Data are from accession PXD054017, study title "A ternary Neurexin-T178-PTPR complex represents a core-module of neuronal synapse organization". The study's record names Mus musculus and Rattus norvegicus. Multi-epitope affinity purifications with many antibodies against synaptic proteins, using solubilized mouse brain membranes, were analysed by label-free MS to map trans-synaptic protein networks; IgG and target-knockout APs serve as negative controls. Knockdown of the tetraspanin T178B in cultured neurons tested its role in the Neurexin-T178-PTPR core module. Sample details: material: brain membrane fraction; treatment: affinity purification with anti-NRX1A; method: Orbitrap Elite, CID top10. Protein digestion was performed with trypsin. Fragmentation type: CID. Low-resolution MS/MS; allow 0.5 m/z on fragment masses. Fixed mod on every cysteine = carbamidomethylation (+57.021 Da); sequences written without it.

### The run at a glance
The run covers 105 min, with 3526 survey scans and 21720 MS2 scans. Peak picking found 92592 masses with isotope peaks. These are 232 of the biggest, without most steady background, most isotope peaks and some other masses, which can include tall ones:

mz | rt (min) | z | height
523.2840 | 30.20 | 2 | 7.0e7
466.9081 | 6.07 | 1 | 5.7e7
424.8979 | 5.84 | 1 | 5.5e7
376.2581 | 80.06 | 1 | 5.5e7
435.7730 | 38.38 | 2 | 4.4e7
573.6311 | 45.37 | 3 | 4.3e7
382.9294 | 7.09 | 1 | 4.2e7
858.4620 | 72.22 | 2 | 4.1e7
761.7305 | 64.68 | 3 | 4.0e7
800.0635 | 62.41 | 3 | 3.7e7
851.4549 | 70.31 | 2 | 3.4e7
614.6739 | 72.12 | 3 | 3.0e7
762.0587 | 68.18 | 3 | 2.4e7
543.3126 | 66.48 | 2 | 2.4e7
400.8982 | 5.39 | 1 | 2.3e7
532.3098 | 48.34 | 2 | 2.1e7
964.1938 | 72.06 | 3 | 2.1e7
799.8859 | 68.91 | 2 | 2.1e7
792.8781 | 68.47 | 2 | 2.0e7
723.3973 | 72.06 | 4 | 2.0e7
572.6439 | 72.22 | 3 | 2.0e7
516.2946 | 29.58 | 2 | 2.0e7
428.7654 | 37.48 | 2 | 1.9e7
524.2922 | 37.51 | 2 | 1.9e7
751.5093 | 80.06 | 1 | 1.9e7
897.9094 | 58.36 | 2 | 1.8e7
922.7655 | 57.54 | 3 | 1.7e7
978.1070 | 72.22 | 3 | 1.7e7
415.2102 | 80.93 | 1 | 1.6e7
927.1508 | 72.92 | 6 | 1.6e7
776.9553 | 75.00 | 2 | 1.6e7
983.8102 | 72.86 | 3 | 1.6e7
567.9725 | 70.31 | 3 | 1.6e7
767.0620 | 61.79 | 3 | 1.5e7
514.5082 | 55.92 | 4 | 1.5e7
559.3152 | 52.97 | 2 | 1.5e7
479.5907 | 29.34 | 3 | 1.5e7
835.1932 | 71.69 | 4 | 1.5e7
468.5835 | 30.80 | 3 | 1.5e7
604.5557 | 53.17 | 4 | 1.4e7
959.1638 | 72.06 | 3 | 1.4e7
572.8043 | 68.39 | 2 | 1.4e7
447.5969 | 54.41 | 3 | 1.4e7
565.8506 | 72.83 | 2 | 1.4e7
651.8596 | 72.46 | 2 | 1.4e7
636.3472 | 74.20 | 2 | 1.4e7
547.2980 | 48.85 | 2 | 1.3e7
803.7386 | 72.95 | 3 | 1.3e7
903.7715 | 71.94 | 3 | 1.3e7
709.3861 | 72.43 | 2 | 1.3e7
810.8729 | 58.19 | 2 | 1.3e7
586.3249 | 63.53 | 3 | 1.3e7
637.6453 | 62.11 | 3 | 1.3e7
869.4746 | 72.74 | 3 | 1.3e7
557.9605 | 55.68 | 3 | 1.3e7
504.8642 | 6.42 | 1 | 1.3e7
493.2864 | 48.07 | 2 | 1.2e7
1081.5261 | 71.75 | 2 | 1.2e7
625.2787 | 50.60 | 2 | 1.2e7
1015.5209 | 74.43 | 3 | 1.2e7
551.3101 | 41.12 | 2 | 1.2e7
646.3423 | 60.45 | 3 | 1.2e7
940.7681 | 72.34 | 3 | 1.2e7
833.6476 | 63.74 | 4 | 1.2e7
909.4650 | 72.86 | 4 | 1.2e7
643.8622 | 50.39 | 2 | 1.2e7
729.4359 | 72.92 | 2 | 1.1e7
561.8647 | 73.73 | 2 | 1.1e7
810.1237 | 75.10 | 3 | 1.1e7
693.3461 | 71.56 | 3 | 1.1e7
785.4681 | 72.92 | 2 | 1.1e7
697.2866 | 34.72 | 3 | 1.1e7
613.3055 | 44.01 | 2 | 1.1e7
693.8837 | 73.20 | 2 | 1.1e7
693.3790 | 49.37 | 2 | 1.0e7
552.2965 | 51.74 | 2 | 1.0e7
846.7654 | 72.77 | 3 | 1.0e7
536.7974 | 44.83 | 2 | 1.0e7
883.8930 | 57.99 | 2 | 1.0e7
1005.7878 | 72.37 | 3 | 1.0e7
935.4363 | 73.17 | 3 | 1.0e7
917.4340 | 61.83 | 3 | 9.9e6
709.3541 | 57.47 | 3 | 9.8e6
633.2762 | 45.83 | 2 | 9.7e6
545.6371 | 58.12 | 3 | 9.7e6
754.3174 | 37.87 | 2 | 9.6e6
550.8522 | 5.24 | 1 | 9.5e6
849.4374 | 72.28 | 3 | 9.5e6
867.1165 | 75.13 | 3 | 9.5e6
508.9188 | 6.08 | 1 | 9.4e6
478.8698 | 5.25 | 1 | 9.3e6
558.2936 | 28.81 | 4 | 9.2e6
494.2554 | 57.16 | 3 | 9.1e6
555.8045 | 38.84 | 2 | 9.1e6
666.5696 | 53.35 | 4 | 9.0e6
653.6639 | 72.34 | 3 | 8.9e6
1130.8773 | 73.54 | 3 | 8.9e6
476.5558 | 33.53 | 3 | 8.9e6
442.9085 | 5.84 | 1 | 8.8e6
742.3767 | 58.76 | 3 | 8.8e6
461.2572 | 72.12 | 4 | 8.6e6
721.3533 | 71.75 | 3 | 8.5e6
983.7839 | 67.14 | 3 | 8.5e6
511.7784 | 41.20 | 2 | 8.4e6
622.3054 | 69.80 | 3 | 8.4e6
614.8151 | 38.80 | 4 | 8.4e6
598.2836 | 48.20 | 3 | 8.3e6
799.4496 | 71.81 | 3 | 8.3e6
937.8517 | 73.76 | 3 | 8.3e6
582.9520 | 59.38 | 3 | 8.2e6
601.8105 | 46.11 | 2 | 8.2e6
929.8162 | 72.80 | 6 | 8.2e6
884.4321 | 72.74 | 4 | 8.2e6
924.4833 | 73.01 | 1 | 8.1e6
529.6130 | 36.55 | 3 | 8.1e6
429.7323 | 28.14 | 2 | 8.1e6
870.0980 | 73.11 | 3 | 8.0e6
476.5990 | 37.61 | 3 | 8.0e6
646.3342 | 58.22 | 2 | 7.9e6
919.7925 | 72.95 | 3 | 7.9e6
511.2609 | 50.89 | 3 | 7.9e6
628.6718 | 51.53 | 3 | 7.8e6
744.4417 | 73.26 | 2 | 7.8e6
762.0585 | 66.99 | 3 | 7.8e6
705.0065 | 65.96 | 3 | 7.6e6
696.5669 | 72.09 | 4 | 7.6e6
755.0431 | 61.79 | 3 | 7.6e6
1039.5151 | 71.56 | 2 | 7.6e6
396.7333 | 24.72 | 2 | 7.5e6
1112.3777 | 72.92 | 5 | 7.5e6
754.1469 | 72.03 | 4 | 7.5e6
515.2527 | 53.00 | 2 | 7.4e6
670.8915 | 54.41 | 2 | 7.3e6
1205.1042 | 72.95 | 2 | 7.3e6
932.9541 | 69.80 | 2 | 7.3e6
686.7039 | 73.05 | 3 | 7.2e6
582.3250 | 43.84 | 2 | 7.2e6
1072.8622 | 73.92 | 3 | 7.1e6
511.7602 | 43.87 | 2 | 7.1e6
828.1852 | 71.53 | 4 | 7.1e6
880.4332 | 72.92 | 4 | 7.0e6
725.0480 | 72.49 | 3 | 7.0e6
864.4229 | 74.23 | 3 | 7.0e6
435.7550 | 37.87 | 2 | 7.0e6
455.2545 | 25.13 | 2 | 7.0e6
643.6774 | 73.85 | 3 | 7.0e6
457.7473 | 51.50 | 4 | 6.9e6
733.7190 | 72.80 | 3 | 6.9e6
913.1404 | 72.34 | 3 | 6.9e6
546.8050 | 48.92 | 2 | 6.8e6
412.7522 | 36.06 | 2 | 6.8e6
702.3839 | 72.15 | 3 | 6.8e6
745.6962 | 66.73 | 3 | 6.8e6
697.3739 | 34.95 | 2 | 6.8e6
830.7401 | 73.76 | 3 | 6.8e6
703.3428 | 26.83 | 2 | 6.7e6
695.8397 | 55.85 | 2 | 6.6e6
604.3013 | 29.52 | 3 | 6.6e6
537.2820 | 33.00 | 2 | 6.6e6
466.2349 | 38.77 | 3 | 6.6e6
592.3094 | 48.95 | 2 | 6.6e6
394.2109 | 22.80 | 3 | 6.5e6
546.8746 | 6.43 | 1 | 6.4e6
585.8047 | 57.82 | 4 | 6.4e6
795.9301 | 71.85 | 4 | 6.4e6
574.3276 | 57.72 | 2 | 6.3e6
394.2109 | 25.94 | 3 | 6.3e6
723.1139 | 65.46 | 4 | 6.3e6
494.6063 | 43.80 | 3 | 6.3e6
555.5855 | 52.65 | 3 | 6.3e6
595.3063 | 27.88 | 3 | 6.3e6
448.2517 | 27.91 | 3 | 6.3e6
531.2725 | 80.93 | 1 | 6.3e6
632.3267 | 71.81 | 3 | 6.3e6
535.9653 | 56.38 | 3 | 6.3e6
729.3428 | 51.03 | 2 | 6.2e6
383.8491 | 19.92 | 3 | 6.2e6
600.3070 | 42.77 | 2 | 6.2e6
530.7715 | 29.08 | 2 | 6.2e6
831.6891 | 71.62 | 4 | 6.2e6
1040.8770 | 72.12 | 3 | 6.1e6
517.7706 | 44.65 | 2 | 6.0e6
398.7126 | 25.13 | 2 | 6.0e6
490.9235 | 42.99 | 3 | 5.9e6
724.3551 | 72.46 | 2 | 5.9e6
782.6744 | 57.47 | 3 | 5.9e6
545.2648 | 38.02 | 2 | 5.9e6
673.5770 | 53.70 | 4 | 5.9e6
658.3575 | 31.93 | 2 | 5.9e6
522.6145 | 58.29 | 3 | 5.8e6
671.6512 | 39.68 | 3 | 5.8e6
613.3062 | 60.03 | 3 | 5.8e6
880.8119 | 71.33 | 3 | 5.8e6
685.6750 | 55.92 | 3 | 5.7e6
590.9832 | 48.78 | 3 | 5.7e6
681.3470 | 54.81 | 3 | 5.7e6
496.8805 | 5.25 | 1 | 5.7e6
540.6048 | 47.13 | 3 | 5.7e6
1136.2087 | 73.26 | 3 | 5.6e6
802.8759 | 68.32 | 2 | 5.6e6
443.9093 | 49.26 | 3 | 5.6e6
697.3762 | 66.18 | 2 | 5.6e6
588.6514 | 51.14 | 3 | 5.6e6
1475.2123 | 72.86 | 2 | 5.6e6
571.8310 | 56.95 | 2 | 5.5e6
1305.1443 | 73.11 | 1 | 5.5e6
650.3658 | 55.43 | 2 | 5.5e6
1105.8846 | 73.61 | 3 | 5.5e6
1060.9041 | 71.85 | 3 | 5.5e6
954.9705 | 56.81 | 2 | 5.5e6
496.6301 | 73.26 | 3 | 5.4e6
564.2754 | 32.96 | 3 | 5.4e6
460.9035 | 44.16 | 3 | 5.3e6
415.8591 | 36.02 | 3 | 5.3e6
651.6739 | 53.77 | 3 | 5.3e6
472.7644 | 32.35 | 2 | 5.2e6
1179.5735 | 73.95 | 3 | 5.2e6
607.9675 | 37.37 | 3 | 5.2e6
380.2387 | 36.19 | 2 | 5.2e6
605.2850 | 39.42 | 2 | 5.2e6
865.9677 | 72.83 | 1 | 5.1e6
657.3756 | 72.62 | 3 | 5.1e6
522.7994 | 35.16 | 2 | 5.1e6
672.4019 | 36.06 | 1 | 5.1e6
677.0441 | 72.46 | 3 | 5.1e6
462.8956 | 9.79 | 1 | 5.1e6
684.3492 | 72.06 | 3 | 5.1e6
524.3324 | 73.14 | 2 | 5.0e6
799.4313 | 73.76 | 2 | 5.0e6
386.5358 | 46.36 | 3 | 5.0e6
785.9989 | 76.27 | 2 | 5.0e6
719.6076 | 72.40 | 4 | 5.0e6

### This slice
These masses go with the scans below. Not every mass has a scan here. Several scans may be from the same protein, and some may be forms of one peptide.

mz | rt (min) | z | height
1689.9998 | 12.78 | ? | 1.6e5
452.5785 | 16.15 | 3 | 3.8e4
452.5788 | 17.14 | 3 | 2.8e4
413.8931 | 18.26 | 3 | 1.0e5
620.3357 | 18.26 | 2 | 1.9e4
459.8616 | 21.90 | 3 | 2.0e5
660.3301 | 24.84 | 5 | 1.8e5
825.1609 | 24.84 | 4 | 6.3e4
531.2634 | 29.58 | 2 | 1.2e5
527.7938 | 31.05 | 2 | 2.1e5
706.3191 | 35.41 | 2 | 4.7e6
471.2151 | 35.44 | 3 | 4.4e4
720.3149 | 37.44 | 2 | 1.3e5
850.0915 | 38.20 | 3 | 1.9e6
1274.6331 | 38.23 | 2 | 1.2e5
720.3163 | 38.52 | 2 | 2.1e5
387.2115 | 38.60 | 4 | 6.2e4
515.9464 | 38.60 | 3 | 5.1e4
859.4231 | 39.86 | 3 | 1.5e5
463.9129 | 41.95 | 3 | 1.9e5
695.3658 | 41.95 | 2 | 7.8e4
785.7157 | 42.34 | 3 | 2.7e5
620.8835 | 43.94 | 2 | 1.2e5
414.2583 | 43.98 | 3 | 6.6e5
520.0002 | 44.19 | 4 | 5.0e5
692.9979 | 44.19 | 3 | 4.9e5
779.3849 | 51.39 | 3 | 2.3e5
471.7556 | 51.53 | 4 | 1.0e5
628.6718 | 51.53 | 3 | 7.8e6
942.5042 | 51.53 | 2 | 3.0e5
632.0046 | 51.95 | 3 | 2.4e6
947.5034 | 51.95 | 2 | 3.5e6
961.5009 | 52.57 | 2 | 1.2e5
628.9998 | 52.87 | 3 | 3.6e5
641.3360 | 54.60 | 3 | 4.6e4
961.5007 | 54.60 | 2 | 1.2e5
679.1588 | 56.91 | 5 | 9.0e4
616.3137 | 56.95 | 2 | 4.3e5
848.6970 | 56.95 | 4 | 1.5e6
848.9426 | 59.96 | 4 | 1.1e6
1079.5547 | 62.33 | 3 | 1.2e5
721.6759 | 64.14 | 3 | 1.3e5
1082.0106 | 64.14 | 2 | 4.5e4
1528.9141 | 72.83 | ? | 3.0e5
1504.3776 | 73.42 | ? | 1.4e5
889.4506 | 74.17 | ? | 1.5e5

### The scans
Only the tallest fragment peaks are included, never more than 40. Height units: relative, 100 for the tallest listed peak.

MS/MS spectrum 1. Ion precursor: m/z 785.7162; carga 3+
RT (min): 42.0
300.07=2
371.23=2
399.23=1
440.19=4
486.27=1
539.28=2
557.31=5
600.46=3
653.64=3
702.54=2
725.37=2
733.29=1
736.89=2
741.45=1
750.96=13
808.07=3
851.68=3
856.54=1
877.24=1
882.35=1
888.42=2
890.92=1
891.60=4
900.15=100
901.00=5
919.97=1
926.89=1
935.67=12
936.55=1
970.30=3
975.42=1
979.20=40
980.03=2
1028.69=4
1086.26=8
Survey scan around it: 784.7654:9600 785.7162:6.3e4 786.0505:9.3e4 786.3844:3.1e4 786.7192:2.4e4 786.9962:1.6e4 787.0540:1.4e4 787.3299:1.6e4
Matched peaks: [(557.31, "b6"), (600.46, "y18³⁺"), (750.96, "y14²⁺"), (808.07, "y16²⁺"), (851.68, "y17²⁺"), (900.15, "y18²⁺"), (935.67, "y19²⁺"), (979.20, "y20²⁺"), (1028.69, "y21²⁺"), (1086.26, "y22²⁺")]
Sequences that fit:
  LADVSAPSGGPPPPHSPYSGPPS[+27.9949]R (50%)
  LADVSAPSGGPPPPHSPYS[+27.9949]GPPSR (20%)
  LADVSAPSGGPPPPHS[+27.9949]PYSGPPSR (10%)
  another sequence or form (20%)
The fragments leave the site open.

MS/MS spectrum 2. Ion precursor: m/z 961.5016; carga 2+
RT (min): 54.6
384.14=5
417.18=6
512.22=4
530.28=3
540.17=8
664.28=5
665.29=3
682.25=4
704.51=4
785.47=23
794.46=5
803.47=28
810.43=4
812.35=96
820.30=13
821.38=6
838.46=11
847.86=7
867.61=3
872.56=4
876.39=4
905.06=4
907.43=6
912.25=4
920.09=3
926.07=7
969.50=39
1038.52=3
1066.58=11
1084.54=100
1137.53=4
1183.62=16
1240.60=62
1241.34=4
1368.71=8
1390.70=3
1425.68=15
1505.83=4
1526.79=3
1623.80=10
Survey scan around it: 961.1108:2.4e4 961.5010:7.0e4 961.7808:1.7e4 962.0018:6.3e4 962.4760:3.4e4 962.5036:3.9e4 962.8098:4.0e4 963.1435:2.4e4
Matched peaks: [(417.18, "y3"), (512.22, "y4-H2O"), (530.28, "y4"), (664.28, "b8-H2O"), (682.25, "b8"), (704.51, "y14-H2O²⁺"), (785.47, "y7"), (803.47, "y16-H2O²⁺"), (810.43, "a10"), (812.35, "y16²⁺"), (820.30, "b10-H2O"), (838.46, "b10"), (847.86, "y17²⁺"), (867.61, "y18-H2O²⁺"), (872.56, "y8"), (876.39, "y18²⁺"), (905.06, "y19²⁺"), (969.50, "y9"), (1066.58, "y10-H2O"), (1084.54, "y10"), (1137.53, "b13"), (1183.62, "y11"), (1240.60, "y12"), (1368.71, "y13"), (1425.68, "y14"), (1505.83, "b17"), (1526.79, "y15"), (1623.80, "y16")]
Sequences that fit:
  LGGAPTGQGVS[+27.9949]PSPSAILER (90%)

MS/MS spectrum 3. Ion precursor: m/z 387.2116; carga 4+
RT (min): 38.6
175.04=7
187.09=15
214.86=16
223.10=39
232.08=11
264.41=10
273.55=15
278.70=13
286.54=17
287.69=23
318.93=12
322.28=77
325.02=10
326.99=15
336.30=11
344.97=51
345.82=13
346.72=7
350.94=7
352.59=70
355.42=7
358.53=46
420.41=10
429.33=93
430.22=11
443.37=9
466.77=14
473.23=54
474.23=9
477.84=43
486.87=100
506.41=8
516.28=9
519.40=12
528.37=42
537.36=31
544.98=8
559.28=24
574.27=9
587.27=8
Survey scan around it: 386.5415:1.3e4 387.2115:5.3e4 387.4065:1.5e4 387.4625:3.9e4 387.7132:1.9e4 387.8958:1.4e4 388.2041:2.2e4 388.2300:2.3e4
Matched peaks: [(175.04, "y1"), (287.69, "b5²⁺"), (322.28, "y5²⁺"), (325.02, "y8³⁺"), (336.30, "b6-H2O²⁺"), (344.97, "b6²⁺"), (429.33, "y7²⁺"), (443.37, "b8-H2O²⁺"), (473.23, "b4"), (474.23, "b4+i"), (486.87, "y8²⁺"), (537.36, "y9²⁺"), (574.27, "b5"), (587.27, "y10²⁺")]
Sequences that fit:
  CRGVTDTLAQIRR (99%)

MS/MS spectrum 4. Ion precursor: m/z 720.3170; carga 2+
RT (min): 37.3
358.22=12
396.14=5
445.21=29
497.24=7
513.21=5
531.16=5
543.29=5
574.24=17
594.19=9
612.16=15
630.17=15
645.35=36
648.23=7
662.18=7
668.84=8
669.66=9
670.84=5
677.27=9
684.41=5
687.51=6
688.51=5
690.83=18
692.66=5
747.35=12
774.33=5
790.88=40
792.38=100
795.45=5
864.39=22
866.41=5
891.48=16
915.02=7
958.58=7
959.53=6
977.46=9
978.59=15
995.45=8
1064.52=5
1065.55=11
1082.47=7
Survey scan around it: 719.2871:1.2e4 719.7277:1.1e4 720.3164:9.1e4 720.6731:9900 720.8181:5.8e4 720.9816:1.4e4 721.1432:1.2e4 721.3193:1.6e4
Matched peaks: [(358.22, "y4"), (445.21, "y5"), (531.16, "b6-H2O"), (574.24, "y6"), (630.17, "b7-H2O"), (645.35, "y7"), (648.23, "b7"), (774.33, "y8-H2O"), (792.38, "y8"), (795.45, "b8"), (866.41, "b9"), (891.48, "y9"), (977.46, "b10-H2O"), (978.59, "y10"), (995.45, "b10"), (1064.52, "b11-H2O"), (1065.55, "y11"), (1082.47, "b11")]
Sequences that fit:
  [+27.9949]-DSGSSSVFAESPGGK (25%)
  DSGS[+27.9949]SSVFAESPGGK (25%)
  DS[+27.9949]GSSSVFAESPGGK (25%)
  DSGSS[+27.9949]SVFAESPGGK (10%)
  another sequence or form (15%)
The fragments leave the site open.

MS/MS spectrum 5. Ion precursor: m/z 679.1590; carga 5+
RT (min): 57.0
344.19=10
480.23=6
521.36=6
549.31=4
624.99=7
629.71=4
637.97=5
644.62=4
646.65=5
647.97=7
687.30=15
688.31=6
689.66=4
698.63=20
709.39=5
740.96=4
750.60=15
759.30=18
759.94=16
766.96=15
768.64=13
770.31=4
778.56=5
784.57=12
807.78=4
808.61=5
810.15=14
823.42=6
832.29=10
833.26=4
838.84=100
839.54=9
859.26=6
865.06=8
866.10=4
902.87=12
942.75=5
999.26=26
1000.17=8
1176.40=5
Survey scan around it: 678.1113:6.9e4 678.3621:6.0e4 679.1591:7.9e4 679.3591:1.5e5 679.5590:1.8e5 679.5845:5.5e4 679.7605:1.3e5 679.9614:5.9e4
Matched peaks: [(344.19, "y7²⁺"), (480.23, "b4-H2O"), (521.36, "y11²⁺"), (637.97, "b12²⁺"), (687.30, "y7"), (688.31, "y7+i"), (698.63, "y15²⁺ or b6"), (768.64, "b15²⁺"), (784.57, "b24³⁺"), (832.29, "y18²⁺"), (839.54, "y9-H2O"), (902.87, "b28³⁺"), (942.75, "b19²⁺"), (999.26, "b20²⁺"), (1176.40, "b24²⁺")]
Sequences that fit:
  RLNNLSPASHLASSSPPPGLPSGLPSGLPSGSPSR (90%)

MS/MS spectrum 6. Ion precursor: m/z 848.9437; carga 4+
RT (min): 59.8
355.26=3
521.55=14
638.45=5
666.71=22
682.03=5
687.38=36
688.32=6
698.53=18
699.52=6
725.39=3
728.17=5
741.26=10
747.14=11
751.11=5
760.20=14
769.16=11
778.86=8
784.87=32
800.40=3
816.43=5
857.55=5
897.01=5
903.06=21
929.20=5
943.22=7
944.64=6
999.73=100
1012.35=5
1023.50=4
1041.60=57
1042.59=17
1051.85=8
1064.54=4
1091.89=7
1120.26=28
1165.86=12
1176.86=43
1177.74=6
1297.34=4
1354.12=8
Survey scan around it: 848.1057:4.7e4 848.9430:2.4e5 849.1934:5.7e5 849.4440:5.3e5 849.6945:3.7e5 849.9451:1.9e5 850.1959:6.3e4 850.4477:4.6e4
Matched peaks: [(521.55, "y11²⁺"), (638.45, "b12²⁺"), (682.03, "b13²⁺"), (687.38, "y7"), (688.32, "y7+i"), (698.53, "y15²⁺"), (725.39, "b14²⁺"), (747.14, "b23³⁺"), (760.20, "b15-H2O²⁺"), (769.16, "b15²⁺"), (784.87, "b24³⁺"), (800.40, "y8"), (857.55, "y9"), (903.06, "b28³⁺"), (929.20, "y20²⁺"), (943.22, "b19²⁺"), (944.64, "y10"), (999.73, "b20²⁺"), (1023.50, "y11-H2O"), (1041.60, "y11"), (1042.59, "y11+i"), (1120.26, "b23²⁺"), (1176.86, "b24²⁺"), (1297.34, "b27²⁺"), (1354.12, "b28²⁺")]
Sequences that fit:
  RLN[+0.9840]NLSPASHLASSSPPPGLPSGLPSGLPSGSPSR (20%)
  RLNN[+0.9840]LSPASHLASSSPPPGLPSGLPSGLPSGSPSR (20%)
  another sequence or form (60%)
The fragments leave the site open.

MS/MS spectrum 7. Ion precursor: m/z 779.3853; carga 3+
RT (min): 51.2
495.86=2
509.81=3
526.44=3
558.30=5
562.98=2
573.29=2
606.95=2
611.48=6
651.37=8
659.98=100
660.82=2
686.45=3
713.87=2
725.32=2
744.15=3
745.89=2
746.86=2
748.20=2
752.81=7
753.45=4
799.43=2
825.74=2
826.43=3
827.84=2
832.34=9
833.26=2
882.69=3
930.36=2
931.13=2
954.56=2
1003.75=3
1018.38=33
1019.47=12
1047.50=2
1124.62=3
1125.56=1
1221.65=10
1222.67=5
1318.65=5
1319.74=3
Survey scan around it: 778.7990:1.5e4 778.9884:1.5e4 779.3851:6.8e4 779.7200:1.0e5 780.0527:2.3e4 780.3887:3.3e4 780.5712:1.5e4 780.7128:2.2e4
Matched peaks: [(509.81, "b8²⁺"), (558.30, "b9²⁺"), (573.29, "y5"), (611.48, "y11²⁺"), (659.98, "y12²⁺"), (686.45, "y6"), (752.81, "y13²⁺"), (799.43, "y7"), (832.34, "b7"), (833.26, "b7+i"), (882.69, "b15²⁺"), (1003.75, "b17²⁺"), (1018.38, "b8"), (1019.47, "b8+i"), (1124.62, "y10"), (1125.56, "y10+i"), (1221.65, "y11"), (1222.67, "y11+i"), (1318.65, "y12"), (1319.74, "y12+i")]
Sequences that fit:
  RQVDEGM[+15.9949]WPPPNNLLNQSPK (90%)

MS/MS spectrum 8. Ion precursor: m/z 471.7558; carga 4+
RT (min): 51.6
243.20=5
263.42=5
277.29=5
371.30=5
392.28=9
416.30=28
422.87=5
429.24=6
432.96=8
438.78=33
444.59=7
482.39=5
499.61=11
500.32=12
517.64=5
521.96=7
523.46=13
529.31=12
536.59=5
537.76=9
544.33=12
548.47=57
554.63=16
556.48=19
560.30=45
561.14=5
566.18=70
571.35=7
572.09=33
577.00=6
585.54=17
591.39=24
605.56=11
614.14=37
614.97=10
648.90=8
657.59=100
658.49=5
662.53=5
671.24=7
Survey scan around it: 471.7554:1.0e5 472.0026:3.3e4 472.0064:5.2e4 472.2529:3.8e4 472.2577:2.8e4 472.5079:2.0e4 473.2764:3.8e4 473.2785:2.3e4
Matched peaks: [(416.30, "y3"), (438.78, "y11³⁺"), (500.32, "b5"), (521.96, "b10²⁺"), (544.33, "y4"), (556.48, "y9²⁺"), (571.35, "b6"), (572.09, "y15³⁺"), (614.14, "y10²⁺"), (657.59, "y11²⁺ or y5")]
Sequences that fit:
  GLQNSASDLRGQLQQLR (99%)

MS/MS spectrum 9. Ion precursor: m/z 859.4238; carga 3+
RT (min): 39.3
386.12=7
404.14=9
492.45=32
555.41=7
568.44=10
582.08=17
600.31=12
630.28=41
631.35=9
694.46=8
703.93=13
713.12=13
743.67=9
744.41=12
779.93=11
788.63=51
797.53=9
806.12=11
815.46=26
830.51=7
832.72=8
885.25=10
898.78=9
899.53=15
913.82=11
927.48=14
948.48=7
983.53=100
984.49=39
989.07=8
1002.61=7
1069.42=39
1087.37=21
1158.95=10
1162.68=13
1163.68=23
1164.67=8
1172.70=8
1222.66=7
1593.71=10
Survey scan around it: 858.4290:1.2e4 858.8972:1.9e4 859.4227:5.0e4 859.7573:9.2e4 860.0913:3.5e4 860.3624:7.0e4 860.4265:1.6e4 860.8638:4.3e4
Matched peaks: [(386.12, "b5-H2O"), (404.14, "b5"), (492.45, "y10²⁺"), (600.31, "b7"), (630.28, "y6"), (631.35, "y6+i"), (694.46, "b16-H2O²⁺"), (744.41, "a9"), (788.63, "b18-H2O²⁺"), (806.12, "y17²⁺"), (815.46, "y8"), (948.48, "b11-H2O"), (983.53, "y10"), (984.49, "y10+i"), (989.07, "y21²⁺"), (1087.37, "y23²⁺"), (1593.71, "b18")]
Sequences that fit:
  SSGATPVS[+27.9949]GPPPPSASSTPAGQPTAVSR (10%)
  SSGATPVSGPPPPS[+27.9949]ASSTPAGQPTAVSR (5%)
  SSGATPVSGPPPPSASS[+27.9949]TPAGQPTAVSR (5%)
  SSGATPVSGPPPPSAS[+27.9949]STPAGQPTAVSR (5%)
  another sequence or form (75%)
The fragments leave the site open.

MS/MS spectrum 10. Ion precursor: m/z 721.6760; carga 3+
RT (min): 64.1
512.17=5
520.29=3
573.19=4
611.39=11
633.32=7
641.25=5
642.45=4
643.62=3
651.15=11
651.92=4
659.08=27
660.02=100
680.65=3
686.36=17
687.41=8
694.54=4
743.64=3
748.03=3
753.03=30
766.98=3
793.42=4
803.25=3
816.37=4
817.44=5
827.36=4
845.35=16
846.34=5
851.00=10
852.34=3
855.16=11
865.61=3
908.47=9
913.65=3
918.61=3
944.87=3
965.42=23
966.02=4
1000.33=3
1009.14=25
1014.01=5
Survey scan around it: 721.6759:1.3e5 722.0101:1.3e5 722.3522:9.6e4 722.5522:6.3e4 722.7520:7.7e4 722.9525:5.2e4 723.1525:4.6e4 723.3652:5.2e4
Against scan 7, the neutral mass is about 173.13 Da lighter. Shared peaks include that scan's y5, y6, y11²⁺, y12²⁺ and y13²⁺. Shifted by that mass: scan 7's b7 to 659.08 (b6 here), b8 to 845.35 (b7 here).
Matched peaks: [(512.17, "b5"), (573.19, "y5"), (611.39, "y11²⁺"), (641.25, "b6-H2O"), (659.08, "b6"), (660.02, "y12²⁺"), (686.36, "y6"), (687.41, "y6+i"), (753.03, "y13²⁺"), (827.36, "b7-H2O"), (845.35, "b7"), (846.34, "b7+i"), (855.16, "y15²⁺"), (1009.14, "b18²⁺")]
Sequences that fit:
  [-17.0265]-QVDEGM[+15.9949]WPPPNNLLNQSPK (90%)

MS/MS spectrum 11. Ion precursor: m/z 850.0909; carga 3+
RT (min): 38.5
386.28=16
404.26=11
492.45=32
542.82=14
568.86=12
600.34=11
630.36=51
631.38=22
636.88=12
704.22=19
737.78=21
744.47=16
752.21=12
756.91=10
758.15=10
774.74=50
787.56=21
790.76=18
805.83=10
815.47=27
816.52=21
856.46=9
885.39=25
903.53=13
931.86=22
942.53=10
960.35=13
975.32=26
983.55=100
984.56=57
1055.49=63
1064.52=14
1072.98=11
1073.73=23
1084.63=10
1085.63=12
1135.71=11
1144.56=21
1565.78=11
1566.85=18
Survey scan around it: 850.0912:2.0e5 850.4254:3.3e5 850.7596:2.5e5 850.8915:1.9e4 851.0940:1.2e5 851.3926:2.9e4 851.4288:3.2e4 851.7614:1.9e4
Matched peaks: [(386.28, "b5-H2O"), (404.26, "b5"), (492.45, "y10²⁺"), (542.82, "y11²⁺"), (600.34, "b7"), (630.36, "y6"), (631.38, "y6+i"), (636.88, "b15-H2O²⁺"), (744.47, "b9"), (774.74, "b18-H2O²⁺"), (805.83, "y17²⁺"), (815.47, "y8"), (931.86, "y20²⁺"), (960.35, "b22²⁺"), (975.32, "y21²⁺"), (983.55, "y10"), (984.56, "y10+i"), (1072.98, "y23²⁺"), (1084.63, "y11"), (1085.63, "b25-H2O²⁺"), (1144.56, "b26²⁺"), (1565.78, "b18")]
Sequences that fit:
  SSGATPVSGPPPPSASSTPAGQPTAVSR (90%)

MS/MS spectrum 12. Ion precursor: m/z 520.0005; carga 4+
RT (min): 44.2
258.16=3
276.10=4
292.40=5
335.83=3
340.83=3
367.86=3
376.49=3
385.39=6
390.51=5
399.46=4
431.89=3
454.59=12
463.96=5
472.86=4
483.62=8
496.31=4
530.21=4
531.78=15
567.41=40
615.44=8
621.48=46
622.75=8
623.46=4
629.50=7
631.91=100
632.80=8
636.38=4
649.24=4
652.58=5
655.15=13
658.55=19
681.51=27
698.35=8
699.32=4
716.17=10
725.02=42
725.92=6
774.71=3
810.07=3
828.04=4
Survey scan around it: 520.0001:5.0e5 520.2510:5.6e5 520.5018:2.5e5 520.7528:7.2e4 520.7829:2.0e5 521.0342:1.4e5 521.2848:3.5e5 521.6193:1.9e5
Matched peaks: [(258.16, "y2-H2O"), (276.10, "y2"), (454.59, "y11³⁺"), (472.86, "b9²⁺"), (483.62, "y12³⁺"), (530.21, "b5"), (531.78, "y8²⁺"), (567.41, "y9²⁺"), (615.44, "y16-H2O³⁺"), (621.48, "y16³⁺"), (631.91, "y10²⁺"), (655.15, "y17³⁺"), (681.51, "y11²⁺"), (698.35, "b7-H2O"), (716.17, "b7"), (725.02, "y12²⁺"), (810.07, "y14²⁺")]
Sequences that fit:
  NTDKAVSVEAAERDWEEK (99%)

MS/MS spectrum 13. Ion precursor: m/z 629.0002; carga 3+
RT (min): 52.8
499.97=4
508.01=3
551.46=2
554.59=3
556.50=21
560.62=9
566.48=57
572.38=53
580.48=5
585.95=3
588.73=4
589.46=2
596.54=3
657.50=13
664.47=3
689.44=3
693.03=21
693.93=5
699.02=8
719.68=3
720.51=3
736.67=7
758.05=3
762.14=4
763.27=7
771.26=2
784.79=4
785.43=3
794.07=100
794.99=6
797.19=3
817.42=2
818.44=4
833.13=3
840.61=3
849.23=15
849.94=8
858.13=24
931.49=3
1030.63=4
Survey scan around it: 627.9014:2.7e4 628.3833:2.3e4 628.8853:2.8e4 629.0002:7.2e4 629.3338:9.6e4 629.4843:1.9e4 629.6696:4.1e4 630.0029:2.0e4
Matched peaks: [(499.97, "y8²⁺"), (556.50, "y9²⁺"), (566.48, "y15-H2O³⁺"), (572.38, "b6 or y15³⁺"), (657.50, "y5 or y11²⁺"), (693.03, "y12²⁺"), (785.43, "y6"), (794.07, "y14²⁺"), (849.23, "y15-H2O²⁺"), (858.13, "y15²⁺")]
Sequences that fit:
  GLQN[+0.9840]SASDLRGQLQQLR (90%)

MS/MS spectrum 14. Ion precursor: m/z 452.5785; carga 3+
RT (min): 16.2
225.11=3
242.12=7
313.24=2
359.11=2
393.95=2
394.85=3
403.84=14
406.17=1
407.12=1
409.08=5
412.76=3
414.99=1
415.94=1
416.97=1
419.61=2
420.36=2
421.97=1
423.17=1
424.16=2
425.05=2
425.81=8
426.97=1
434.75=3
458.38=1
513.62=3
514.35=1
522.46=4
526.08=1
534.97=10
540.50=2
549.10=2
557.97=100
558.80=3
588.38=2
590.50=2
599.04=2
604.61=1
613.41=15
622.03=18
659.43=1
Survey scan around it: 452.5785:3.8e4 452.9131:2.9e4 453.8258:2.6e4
Matched peaks: [(225.11, "b2-NH3"), (242.12, "b2"), (522.46, "y9²⁺"), (557.97, "y10²⁺"), (622.03, "y11²⁺")]
Sequences that fit:
  IQAQQQATKPS[+27.9949]K (80%)
  IQAQQQAT[+27.9949]KPSK (10%)
  another sequence or form (10%)
The fragments leave the site open.

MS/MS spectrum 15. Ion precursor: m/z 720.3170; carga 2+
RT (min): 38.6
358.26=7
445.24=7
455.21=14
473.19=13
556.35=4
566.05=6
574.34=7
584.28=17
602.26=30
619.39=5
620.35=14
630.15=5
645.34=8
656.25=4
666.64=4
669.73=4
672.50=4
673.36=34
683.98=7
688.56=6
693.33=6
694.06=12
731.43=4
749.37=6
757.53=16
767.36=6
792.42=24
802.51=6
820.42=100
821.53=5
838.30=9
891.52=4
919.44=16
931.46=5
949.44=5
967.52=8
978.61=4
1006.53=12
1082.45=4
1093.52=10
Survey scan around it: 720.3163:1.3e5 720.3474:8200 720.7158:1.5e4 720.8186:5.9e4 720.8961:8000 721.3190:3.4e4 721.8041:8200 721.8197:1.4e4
Matched peaks: [(358.26, "y4"), (455.21, "y5-H2O"), (473.19, "y5"), (584.28, "y6-H2O"), (602.26, "y6"), (619.39, "y13²⁺"), (620.35, "b7"), (656.25, "y7-NH3"), (673.36, "y7"), (749.37, "b8-H2O"), (767.36, "b8"), (802.51, "y8-H2O"), (820.42, "y8"), (821.53, "y8+i"), (838.30, "b9"), (919.44, "y9"), (949.44, "b10-H2O"), (967.52, "b10"), (1006.53, "y10"), (1082.45, "b11"), (1093.52, "y11")]
Sequences that fit:
  DSGSSSVFAES[+27.9949]PGGK (90%)

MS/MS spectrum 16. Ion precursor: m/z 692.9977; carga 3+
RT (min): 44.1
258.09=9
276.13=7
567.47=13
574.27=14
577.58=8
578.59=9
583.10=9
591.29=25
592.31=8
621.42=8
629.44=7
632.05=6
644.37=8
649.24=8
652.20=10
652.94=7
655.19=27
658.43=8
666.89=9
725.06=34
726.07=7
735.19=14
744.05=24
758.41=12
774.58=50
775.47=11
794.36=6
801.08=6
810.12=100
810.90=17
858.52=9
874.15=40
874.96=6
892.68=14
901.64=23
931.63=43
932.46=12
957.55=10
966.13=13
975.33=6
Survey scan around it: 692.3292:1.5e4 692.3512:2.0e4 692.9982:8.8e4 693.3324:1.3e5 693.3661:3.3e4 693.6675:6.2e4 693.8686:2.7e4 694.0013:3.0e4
The same neutral mass as scan 12, at another charge and at about the same time. Recurring here: that scan's y2, y9²⁺, y10²⁺, y12²⁺, y14²⁺, y16³⁺ and y17³⁺.
Matched peaks: [(258.09, "y2-H2O"), (276.13, "y2"), (567.47, "y9²⁺"), (574.27, "y4-NH3"), (583.10, "y15³⁺"), (591.29, "y4"), (592.31, "y4+i"), (621.42, "y16³⁺"), (629.44, "b6"), (632.05, "y10²⁺"), (644.37, "b17³⁺"), (655.19, "y17³⁺"), (725.06, "y12²⁺"), (744.05, "b14²⁺"), (774.58, "y13²⁺"), (801.08, "y14-H2O²⁺"), (810.12, "y14²⁺"), (874.15, "y15²⁺"), (892.68, "b16-H2O²⁺"), (901.64, "b16²⁺"), (931.63, "y16²⁺"), (966.13, "b17²⁺")]
Sequences that fit:
  NTDKAVSVEAAERDWEEK (99%)

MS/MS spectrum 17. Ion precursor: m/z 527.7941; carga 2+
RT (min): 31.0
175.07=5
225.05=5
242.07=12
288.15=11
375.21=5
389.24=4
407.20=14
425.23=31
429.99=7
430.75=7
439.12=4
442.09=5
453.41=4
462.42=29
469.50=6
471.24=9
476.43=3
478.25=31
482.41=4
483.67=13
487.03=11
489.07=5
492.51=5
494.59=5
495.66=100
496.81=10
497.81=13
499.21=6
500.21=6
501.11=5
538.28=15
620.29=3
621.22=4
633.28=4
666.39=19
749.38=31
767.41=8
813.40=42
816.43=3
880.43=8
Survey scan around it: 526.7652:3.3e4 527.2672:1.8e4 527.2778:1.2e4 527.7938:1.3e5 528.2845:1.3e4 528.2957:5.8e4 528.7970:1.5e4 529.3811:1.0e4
Matched peaks: [(175.07, "y1"), (225.05, "b2-NH3"), (242.07, "b2"), (288.15, "y2"), (389.24, "b3"), (407.20, "y3-H2O or y6²⁺"), (425.23, "y3"), (471.24, "y7²⁺"), (499.21, "b4-H2O"), (500.21, "b4-NH3"), (538.28, "y4"), (666.39, "y5"), (749.38, "b6-H2O"), (767.41, "b6"), (813.40, "y6"), (880.43, "b7")]
Sequences that fit:
  LQM[+15.9949]QLHLR (99%)

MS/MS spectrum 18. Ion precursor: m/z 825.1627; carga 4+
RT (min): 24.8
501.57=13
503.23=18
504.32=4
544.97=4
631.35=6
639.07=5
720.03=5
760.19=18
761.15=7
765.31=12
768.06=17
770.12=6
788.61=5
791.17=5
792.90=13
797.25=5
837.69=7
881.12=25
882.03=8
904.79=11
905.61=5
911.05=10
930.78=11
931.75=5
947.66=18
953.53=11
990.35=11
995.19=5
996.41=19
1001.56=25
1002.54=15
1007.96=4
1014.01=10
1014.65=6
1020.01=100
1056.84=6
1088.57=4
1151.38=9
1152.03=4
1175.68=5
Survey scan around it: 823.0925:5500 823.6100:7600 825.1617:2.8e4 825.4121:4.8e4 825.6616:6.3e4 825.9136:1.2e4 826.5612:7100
Matched peaks: [(501.57, "y10²⁺"), (503.23, "y5"), (504.32, "y5+i"), (544.97, "y11²⁺"), (631.35, "y6"), (720.03, "b13²⁺"), (760.19, "y7 or y15²⁺"), (837.69, "y17²⁺"), (881.12, "y18²⁺ or b17-H2O²⁺"), (930.78, "y19²⁺"), (953.53, "y28³⁺"), (995.19, "y20²⁺"), (1001.56, "y10"), (1002.54, "y10+i"), (1088.57, "y11"), (1151.38, "y23²⁺"), (1175.68, "y12")]
Sequences that fit:
  IQAQQQATKPSKEVSGPNETSSPGSEKPSGSR (90%)

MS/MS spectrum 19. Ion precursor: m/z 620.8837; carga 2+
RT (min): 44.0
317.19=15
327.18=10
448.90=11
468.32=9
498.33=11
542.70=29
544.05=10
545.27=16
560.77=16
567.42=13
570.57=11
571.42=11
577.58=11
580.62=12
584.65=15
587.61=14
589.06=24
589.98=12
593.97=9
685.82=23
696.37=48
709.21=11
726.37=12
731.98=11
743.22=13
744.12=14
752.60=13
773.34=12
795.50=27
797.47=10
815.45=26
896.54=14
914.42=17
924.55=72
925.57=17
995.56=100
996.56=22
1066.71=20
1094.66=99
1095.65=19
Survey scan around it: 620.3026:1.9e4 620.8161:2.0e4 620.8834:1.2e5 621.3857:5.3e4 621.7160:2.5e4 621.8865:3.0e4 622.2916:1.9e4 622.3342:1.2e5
Matched peaks: [(317.19, "y3"), (468.32, "b4"), (545.27, "y5"), (567.42, "b5"), (696.37, "b6"), (773.34, "y7"), (795.50, "b7"), (896.54, "a8"), (924.55, "b8"), (925.57, "b8+i"), (995.56, "b9"), (996.56, "b9+i"), (1094.66, "b10"), (1095.65, "b10+i")]
Sequences that fit:
  VVLRVEVEAVK (99%)

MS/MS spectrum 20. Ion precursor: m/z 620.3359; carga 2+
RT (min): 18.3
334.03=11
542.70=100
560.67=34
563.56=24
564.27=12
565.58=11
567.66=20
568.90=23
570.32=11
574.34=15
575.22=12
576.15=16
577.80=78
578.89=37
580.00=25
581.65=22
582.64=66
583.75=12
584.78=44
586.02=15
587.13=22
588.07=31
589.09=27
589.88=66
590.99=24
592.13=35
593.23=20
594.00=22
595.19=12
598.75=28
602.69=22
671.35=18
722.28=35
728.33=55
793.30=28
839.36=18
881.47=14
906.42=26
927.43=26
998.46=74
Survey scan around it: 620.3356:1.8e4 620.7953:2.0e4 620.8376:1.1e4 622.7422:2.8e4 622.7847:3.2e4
Matched peaks: [(574.34, "y6"), (671.35, "y7"), (728.33, "y8"), (839.36, "y9-NH3"), (881.47, "b10"), (927.43, "y10"), (998.46, "y11")]
Sequences that fit:
  LKAAQGPAGSPDK (99%)

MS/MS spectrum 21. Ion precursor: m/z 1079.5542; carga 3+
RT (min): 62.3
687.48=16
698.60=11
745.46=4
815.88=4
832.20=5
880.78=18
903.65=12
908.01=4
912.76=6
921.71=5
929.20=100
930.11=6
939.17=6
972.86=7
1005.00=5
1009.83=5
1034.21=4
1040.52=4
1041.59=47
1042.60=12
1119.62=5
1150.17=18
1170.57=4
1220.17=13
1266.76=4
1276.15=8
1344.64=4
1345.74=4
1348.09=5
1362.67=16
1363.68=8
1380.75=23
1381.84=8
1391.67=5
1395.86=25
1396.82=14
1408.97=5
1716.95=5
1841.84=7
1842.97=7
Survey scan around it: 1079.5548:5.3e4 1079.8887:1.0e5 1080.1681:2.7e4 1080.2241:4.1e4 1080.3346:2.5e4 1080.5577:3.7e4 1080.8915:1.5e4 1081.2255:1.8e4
Matched peaks: [(687.48, "y7"), (698.60, "y15²⁺"), (832.20, "y18²⁺"), (880.78, "y19²⁺"), (921.71, "b19²⁺"), (929.20, "y20²⁺"), (972.86, "y21²⁺"), (1041.59, "y11"), (1042.60, "y11+i"), (1119.62, "b11"), (1220.17, "y26²⁺"), (1266.76, "b27-H2O²⁺"), (1276.15, "b27²⁺"), (1362.67, "b14-H2O"), (1380.75, "b14"), (1381.84, "b14+i"), (1395.86, "y15"), (1396.82, "y15+i")]
Sequences that fit:
  LN[+0.9840]NLSPASHLASSSPPPGLPSGLPSGLPSGSPSR (35%)
  LNN[+0.9840]LSPASHLASSSPPPGLPSGLPSGLPSGSPSR (30%)
  another sequence or form (35%)
The fragments leave the site open.

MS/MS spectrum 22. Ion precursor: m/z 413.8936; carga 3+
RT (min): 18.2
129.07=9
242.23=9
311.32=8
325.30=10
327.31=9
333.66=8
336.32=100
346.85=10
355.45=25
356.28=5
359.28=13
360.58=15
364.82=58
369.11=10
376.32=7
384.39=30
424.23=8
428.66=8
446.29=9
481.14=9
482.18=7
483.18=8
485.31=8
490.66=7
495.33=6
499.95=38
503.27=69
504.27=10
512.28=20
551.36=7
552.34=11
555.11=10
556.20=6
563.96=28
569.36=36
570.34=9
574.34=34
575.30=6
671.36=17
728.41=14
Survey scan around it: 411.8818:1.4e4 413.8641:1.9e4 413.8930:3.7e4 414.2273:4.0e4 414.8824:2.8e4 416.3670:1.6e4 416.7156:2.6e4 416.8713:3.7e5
Same neutral mass as scan 20, at another charge and at about the same time. Recurring here: scan 20's y6, y7 and y8.
Matched peaks: [(242.23, "b2"), (327.31, "y7-H2O²⁺"), (333.66, "b7²⁺"), (336.32, "y7²⁺"), (359.28, "y3"), (364.82, "y8²⁺"), (376.32, "y12³⁺"), (384.39, "b4"), (428.66, "y9²⁺"), (446.29, "y4"), (485.31, "y5-H2O"), (495.33, "b5-NH3"), (499.95, "y11²⁺"), (503.27, "y5"), (504.27, "y5+i"), (512.28, "b5"), (551.36, "b6-H2O"), (552.34, "b6-NH3"), (563.96, "y12²⁺"), (569.36, "b6"), (570.34, "b6+i"), (574.34, "y6"), (575.30, "y6+i"), (671.36, "y7"), (728.41, "y8")]
Sequences that fit:
  LKAAQGPAGSPDK (99%)

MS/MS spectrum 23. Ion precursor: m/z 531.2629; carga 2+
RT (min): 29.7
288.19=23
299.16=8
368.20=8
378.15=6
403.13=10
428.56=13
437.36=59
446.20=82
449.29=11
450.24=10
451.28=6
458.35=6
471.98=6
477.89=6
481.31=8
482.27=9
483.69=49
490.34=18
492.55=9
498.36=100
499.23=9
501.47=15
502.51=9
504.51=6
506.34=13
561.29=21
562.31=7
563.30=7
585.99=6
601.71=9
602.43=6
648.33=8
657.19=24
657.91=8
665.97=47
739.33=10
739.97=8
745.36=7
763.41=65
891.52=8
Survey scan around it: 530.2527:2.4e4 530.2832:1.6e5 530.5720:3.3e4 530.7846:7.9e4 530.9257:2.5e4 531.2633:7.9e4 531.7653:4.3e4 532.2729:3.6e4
Matched peaks: [(288.19, "y2"), (299.16, "b3"), (403.13, "y3"), (437.36, "y8-H2O²⁺"), (446.20, "y8²⁺"), (490.34, "y4"), (561.29, "y5"), (562.31, "y5+i"), (648.33, "y6"), (745.36, "y7-H2O"), (763.41, "y7"), (891.52, "y8")]
Sequences that fit:
  GLQN[+0.9840]SASDLR (99%)

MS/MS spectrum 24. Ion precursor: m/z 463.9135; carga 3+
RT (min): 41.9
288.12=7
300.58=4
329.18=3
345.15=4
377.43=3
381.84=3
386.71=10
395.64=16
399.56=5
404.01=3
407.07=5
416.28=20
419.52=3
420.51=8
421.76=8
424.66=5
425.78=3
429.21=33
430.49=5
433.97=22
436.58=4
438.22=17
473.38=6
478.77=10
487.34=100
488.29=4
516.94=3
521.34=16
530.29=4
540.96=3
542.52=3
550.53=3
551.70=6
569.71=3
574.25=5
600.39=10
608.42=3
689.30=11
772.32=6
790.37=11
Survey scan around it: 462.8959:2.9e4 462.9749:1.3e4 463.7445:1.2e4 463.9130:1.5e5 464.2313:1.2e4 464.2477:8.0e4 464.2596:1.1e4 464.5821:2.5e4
Relative to scan 3, this peptide measures about 156.10 Da lighter. Shared peaks include scan 3's b4, b5 and b6²⁺.
Matched peaks: [(345.15, "b6²⁺"), (386.71, "b7-H2O²⁺"), (395.64, "b7²⁺"), (416.28, "y3"), (473.38, "b4"), (478.77, "b9-H2O²⁺"), (487.34, "y4"), (488.29, "y4+i"), (574.25, "b5"), (600.39, "y5"), (608.42, "b11²⁺"), (689.30, "b6"), (772.32, "b7-H2O"), (790.37, "b7")]
Sequences that fit:
  CRGVTDTLAQIR (99%)

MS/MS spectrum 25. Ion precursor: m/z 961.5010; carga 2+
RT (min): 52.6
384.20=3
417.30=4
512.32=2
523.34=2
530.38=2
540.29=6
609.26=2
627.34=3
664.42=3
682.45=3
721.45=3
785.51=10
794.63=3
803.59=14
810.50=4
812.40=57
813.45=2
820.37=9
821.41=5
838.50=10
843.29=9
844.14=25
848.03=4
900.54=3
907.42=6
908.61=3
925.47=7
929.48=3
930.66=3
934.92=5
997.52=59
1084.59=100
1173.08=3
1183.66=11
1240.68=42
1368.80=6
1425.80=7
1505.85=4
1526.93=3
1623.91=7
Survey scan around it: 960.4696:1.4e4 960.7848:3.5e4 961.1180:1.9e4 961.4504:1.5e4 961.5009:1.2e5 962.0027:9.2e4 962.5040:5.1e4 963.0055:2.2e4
Matched peaks: [(417.30, "y3"), (512.32, "y4-H2O"), (530.38, "y4"), (664.42, "b8-H2O"), (682.45, "b8"), (721.45, "b9-H2O"), (785.51, "y7"), (803.59, "y16-H2O²⁺"), (810.50, "a10"), (812.40, "y16²⁺"), (820.37, "b10-H2O"), (838.50, "b10"), (848.03, "y17²⁺"), (900.54, "y8"), (907.42, "b11-H2O"), (925.47, "b11"), (997.52, "y9"), (1084.59, "y10"), (1183.66, "y11"), (1240.68, "y12"), (1368.80, "y13"), (1425.80, "y14"), (1505.85, "b17"), (1526.93, "y15"), (1623.91, "y16")]
Sequences that fit:
  LGGAPTGQGVSPS[+27.9949]PSAILER (45%)
  LGGAPTGQGVSPSPS[+27.9949]AILER (45%)
  another sequence or form (10%)
The fragments leave the site open.

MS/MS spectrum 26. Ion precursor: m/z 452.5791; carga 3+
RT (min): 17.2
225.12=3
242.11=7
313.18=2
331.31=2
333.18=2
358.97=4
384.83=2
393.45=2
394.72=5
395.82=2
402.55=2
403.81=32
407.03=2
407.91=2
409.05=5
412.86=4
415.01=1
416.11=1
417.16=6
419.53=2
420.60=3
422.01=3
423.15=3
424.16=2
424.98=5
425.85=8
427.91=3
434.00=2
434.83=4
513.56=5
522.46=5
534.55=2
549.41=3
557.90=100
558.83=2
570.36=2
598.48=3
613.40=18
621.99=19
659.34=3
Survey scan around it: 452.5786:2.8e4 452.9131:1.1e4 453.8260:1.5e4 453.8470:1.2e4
Matched peaks: [(225.12, "b2-NH3"), (242.11, "b2"), (522.46, "y9²⁺"), (557.90, "y10²⁺"), (570.36, "y5-H2O"), (621.99, "y11²⁺"), (659.34, "y6")]
Sequences that fit:
  IQAQQQAT[+27.9949]KPSK (50%)
  IQAQQQATKPS[+27.9949]K (35%)
  another sequence or form (15%)
The fragments leave the site open.

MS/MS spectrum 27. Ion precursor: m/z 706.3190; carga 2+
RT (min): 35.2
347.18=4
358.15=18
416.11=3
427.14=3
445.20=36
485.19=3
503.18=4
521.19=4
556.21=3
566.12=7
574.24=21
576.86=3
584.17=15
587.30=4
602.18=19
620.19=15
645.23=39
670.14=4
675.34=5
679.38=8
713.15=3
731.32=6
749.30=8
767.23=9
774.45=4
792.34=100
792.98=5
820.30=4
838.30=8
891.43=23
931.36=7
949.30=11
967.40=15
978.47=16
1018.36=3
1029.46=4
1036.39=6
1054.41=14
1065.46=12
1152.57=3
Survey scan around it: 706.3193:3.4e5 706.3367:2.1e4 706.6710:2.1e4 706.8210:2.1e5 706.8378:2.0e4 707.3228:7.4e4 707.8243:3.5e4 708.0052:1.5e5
Compared with scan 15, this peptide measures about 28.00 Da lighter. Recurring here: that scan's b7, b8, b9, b10 and y4. Shifted by that mass: scan 15's b11 to 1054.41, y5 to 445.20, y6 to 574.24, y7 to 645.23, y8 to 792.34.
Matched peaks: [(347.18, "b4"), (358.15, "y4"), (416.11, "b5-H2O"), (427.14, "y5-H2O"), (445.20, "y5"), (503.18, "b6-H2O"), (521.19, "b6"), (556.21, "y6-H2O"), (574.24, "y6"), (576.86, "y12²⁺"), (602.18, "b7-H2O"), (620.19, "b7"), (645.23, "y7"), (749.30, "b8-H2O"), (767.23, "b8"), (774.45, "y8-H2O"), (792.34, "y8"), (820.30, "b9-H2O"), (838.30, "b9"), (891.43, "y9"), (949.30, "b10-H2O"), (967.40, "b10"), (978.47, "y10"), (1036.39, "b11-H2O"), (1054.41, "b11"), (1065.46, "y11"), (1152.57, "y12")]
Sequences that fit:
  DSGSSSVFAESPGGK (99%)

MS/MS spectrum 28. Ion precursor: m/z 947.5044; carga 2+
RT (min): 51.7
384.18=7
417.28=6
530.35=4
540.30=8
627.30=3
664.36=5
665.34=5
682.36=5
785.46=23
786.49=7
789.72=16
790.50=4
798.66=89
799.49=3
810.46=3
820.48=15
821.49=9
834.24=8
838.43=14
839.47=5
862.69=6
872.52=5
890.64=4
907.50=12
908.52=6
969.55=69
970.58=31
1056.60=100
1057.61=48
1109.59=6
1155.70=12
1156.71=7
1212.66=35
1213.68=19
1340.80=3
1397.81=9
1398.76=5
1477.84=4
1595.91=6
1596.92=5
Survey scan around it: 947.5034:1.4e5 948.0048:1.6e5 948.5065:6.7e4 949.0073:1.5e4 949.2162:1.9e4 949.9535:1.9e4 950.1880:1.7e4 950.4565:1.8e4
Against scan 2, the neutral mass is about 27.99 Da lighter. Shared peaks include that scan's b8, b10, y3, y4, y7, y8 and y9. Moved by the same mass: scan 2's b13 to 1109.59, b17 to 1477.84, y10 to 1056.60, y11 to 1155.70, y12 to 1212.66.
Matched peaks: [(417.28, "y3"), (530.35, "y4"), (664.36, "b8-H2O"), (665.34, "b8-NH3"), (682.36, "b8"), (785.46, "y7"), (786.49, "y7+i"), (789.72, "y16-H2O²⁺"), (798.66, "y16²⁺"), (810.46, "a10"), (820.48, "b10-H2O"), (834.24, "y17²⁺"), (838.43, "b10"), (839.47, "b10+i"), (862.69, "y18²⁺"), (872.52, "y8"), (907.50, "b11-H2O"), (969.55, "y9"), (970.58, "y9+i"), (1056.60, "y10"), (1057.61, "y10+i"), (1109.59, "b13"), (1155.70, "y11"), (1156.71, "y11+i"), (1212.66, "y12"), (1213.68, "y12+i"), (1340.80, "y13"), (1397.81, "y14"), (1398.76, "y14+i"), (1477.84, "b17"), (1595.91, "y16"), (1596.92, "y16+i")]
Sequences that fit:
  LGGAPTGQGVSPSPSAILER (99%)

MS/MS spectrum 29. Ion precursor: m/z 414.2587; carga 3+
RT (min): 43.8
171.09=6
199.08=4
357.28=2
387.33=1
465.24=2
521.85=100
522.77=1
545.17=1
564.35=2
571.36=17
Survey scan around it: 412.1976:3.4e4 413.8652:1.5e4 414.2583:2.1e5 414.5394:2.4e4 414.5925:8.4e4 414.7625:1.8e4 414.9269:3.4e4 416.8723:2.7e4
Matched peaks: [(171.09, "a2"), (199.08, "b2"), (521.85, "y9²⁺"), (571.36, "y10²⁺")]
Sequences that fit:
  VVLRVEVEAVK (99%)

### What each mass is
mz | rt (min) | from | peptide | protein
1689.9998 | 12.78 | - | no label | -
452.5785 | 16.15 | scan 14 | IQAQQQATKPS[+27.9949]K (site uncertain) | Srcin1
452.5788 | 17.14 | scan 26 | IQAQQQAT[+27.9949]KPSK (site uncertain) | Srcin1
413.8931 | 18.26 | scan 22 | LKAAQGPAGSPDK | Srcin1
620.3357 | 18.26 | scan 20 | LKAAQGPAGSPDK | Srcin1
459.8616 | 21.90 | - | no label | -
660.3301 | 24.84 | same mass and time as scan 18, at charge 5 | IQAQQQATKPSKEVSGPNETSSPGSEKPSGSR | Srcin1
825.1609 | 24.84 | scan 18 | IQAQQQATKPSKEVSGPNETSSPGSEKPSGSR | Srcin1
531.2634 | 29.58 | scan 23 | GLQN[+0.9840]SASDLR | Srcin1
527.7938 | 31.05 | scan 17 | LQM[+15.9949]QLHLR | Srcin1
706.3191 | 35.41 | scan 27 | DSGSSSVFAESPGGK | Srcin1
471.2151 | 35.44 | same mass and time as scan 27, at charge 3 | DSGSSSVFAESPGGK | Srcin1
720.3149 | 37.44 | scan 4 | [+27.9949]-DSGSSSVFAESPGGK (site uncertain) | Srcin1
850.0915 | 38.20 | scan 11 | SSGATPVSGPPPPSASSTPAGQPTAVSR | Srcin1
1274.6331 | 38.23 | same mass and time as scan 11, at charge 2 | SSGATPVSGPPPPSASSTPAGQPTAVSR | Srcin1
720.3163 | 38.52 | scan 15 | DSGSSSVFAES[+27.9949]PGGK | Srcin1
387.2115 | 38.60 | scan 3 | CRGVTDTLAQIRR | Srcin1
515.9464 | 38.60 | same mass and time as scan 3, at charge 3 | CRGVTDTLAQIRR | Srcin1
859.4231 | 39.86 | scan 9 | SSGATPVS[+27.9949]GPPPPSASSTPAGQPTAVSR (only a guess) | Srcin1, if the peptide is right
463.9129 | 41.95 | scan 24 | CRGVTDTLAQIR | Srcin1
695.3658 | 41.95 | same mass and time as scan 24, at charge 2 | CRGVTDTLAQIR | Srcin1
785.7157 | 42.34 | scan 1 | LADVSAPSGGPPPPHSPYSGPPS[+27.9949]R (site uncertain) | Srcin1
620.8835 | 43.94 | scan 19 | VVLRVEVEAVK | Srcin1
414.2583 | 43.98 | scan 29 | VVLRVEVEAVK | Srcin1
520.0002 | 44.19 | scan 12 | NTDKAVSVEAAERDWEEK | Srcin1
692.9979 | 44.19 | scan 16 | NTDKAVSVEAAERDWEEK | Srcin1
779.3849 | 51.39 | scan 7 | RQVDEGM[+15.9949]WPPPNNLLNQSPK | Srcin1
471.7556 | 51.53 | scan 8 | GLQNSASDLRGQLQQLR | Srcin1
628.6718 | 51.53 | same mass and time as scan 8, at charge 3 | GLQNSASDLRGQLQQLR | Srcin1
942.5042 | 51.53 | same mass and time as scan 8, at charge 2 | GLQNSASDLRGQLQQLR | Srcin1
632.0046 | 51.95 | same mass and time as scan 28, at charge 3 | LGGAPTGQGVSPSPSAILER | Srcin1
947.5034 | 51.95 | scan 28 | LGGAPTGQGVSPSPSAILER | Srcin1
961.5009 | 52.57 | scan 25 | LGGAPTGQGVSPS[+27.9949]PSAILER (site uncertain) | Srcin1
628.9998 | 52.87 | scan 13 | GLQN[+0.9840]SASDLRGQLQQLR | Srcin1
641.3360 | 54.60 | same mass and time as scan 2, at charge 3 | LGGAPTGQGVS[+27.9949]PSPSAILER | Srcin1
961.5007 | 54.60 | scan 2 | LGGAPTGQGVS[+27.9949]PSPSAILER | Srcin1
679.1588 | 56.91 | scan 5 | RLNNLSPASHLASSSPPPGLPSGLPSGLPSGSPSR | Srcin1
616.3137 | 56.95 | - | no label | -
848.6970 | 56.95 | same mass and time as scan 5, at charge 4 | RLNNLSPASHLASSSPPPGLPSGLPSGLPSGSPSR | Srcin1
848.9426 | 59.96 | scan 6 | RLN[+0.9840]NLSPASHLASSSPPPGLPSGLPSGLPSGSPSR (only a guess) | Srcin1, if the peptide is right
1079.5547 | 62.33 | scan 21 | LN[+0.9840]NLSPASHLASSSPPPGLPSGLPSGLPSGSPSR (only a guess) | Srcin1, if the peptide is right
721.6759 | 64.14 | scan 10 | [-17.0265]-QVDEGM[+15.9949]WPPPNNLLNQSPK | Srcin1
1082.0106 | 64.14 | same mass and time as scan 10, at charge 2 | [-17.0265]-QVDEGM[+15.9949]WPPPNNLLNQSPK | Srcin1
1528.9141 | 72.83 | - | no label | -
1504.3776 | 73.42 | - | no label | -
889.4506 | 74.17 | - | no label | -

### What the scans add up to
- Scans 1, 2, 3, 4, 5, 7, 8, 10, 11, 12, 13, 14, 15, 16, 17, 18, 19, 20, 22, 23, 24, 25, 26, 27, 28 and 29: 17 peptides of SRC kinase signaling inhibitor 1 (Srcin1, Q9QWI6). These scans cover residues 361-395, 420-439, 544-567, 578-592, 687-739, 856-866, 882-913, 968-985, 1176-1188 and 1201-1232 of its 1250 residues. Scans 6, 9 and 21 may belong here too.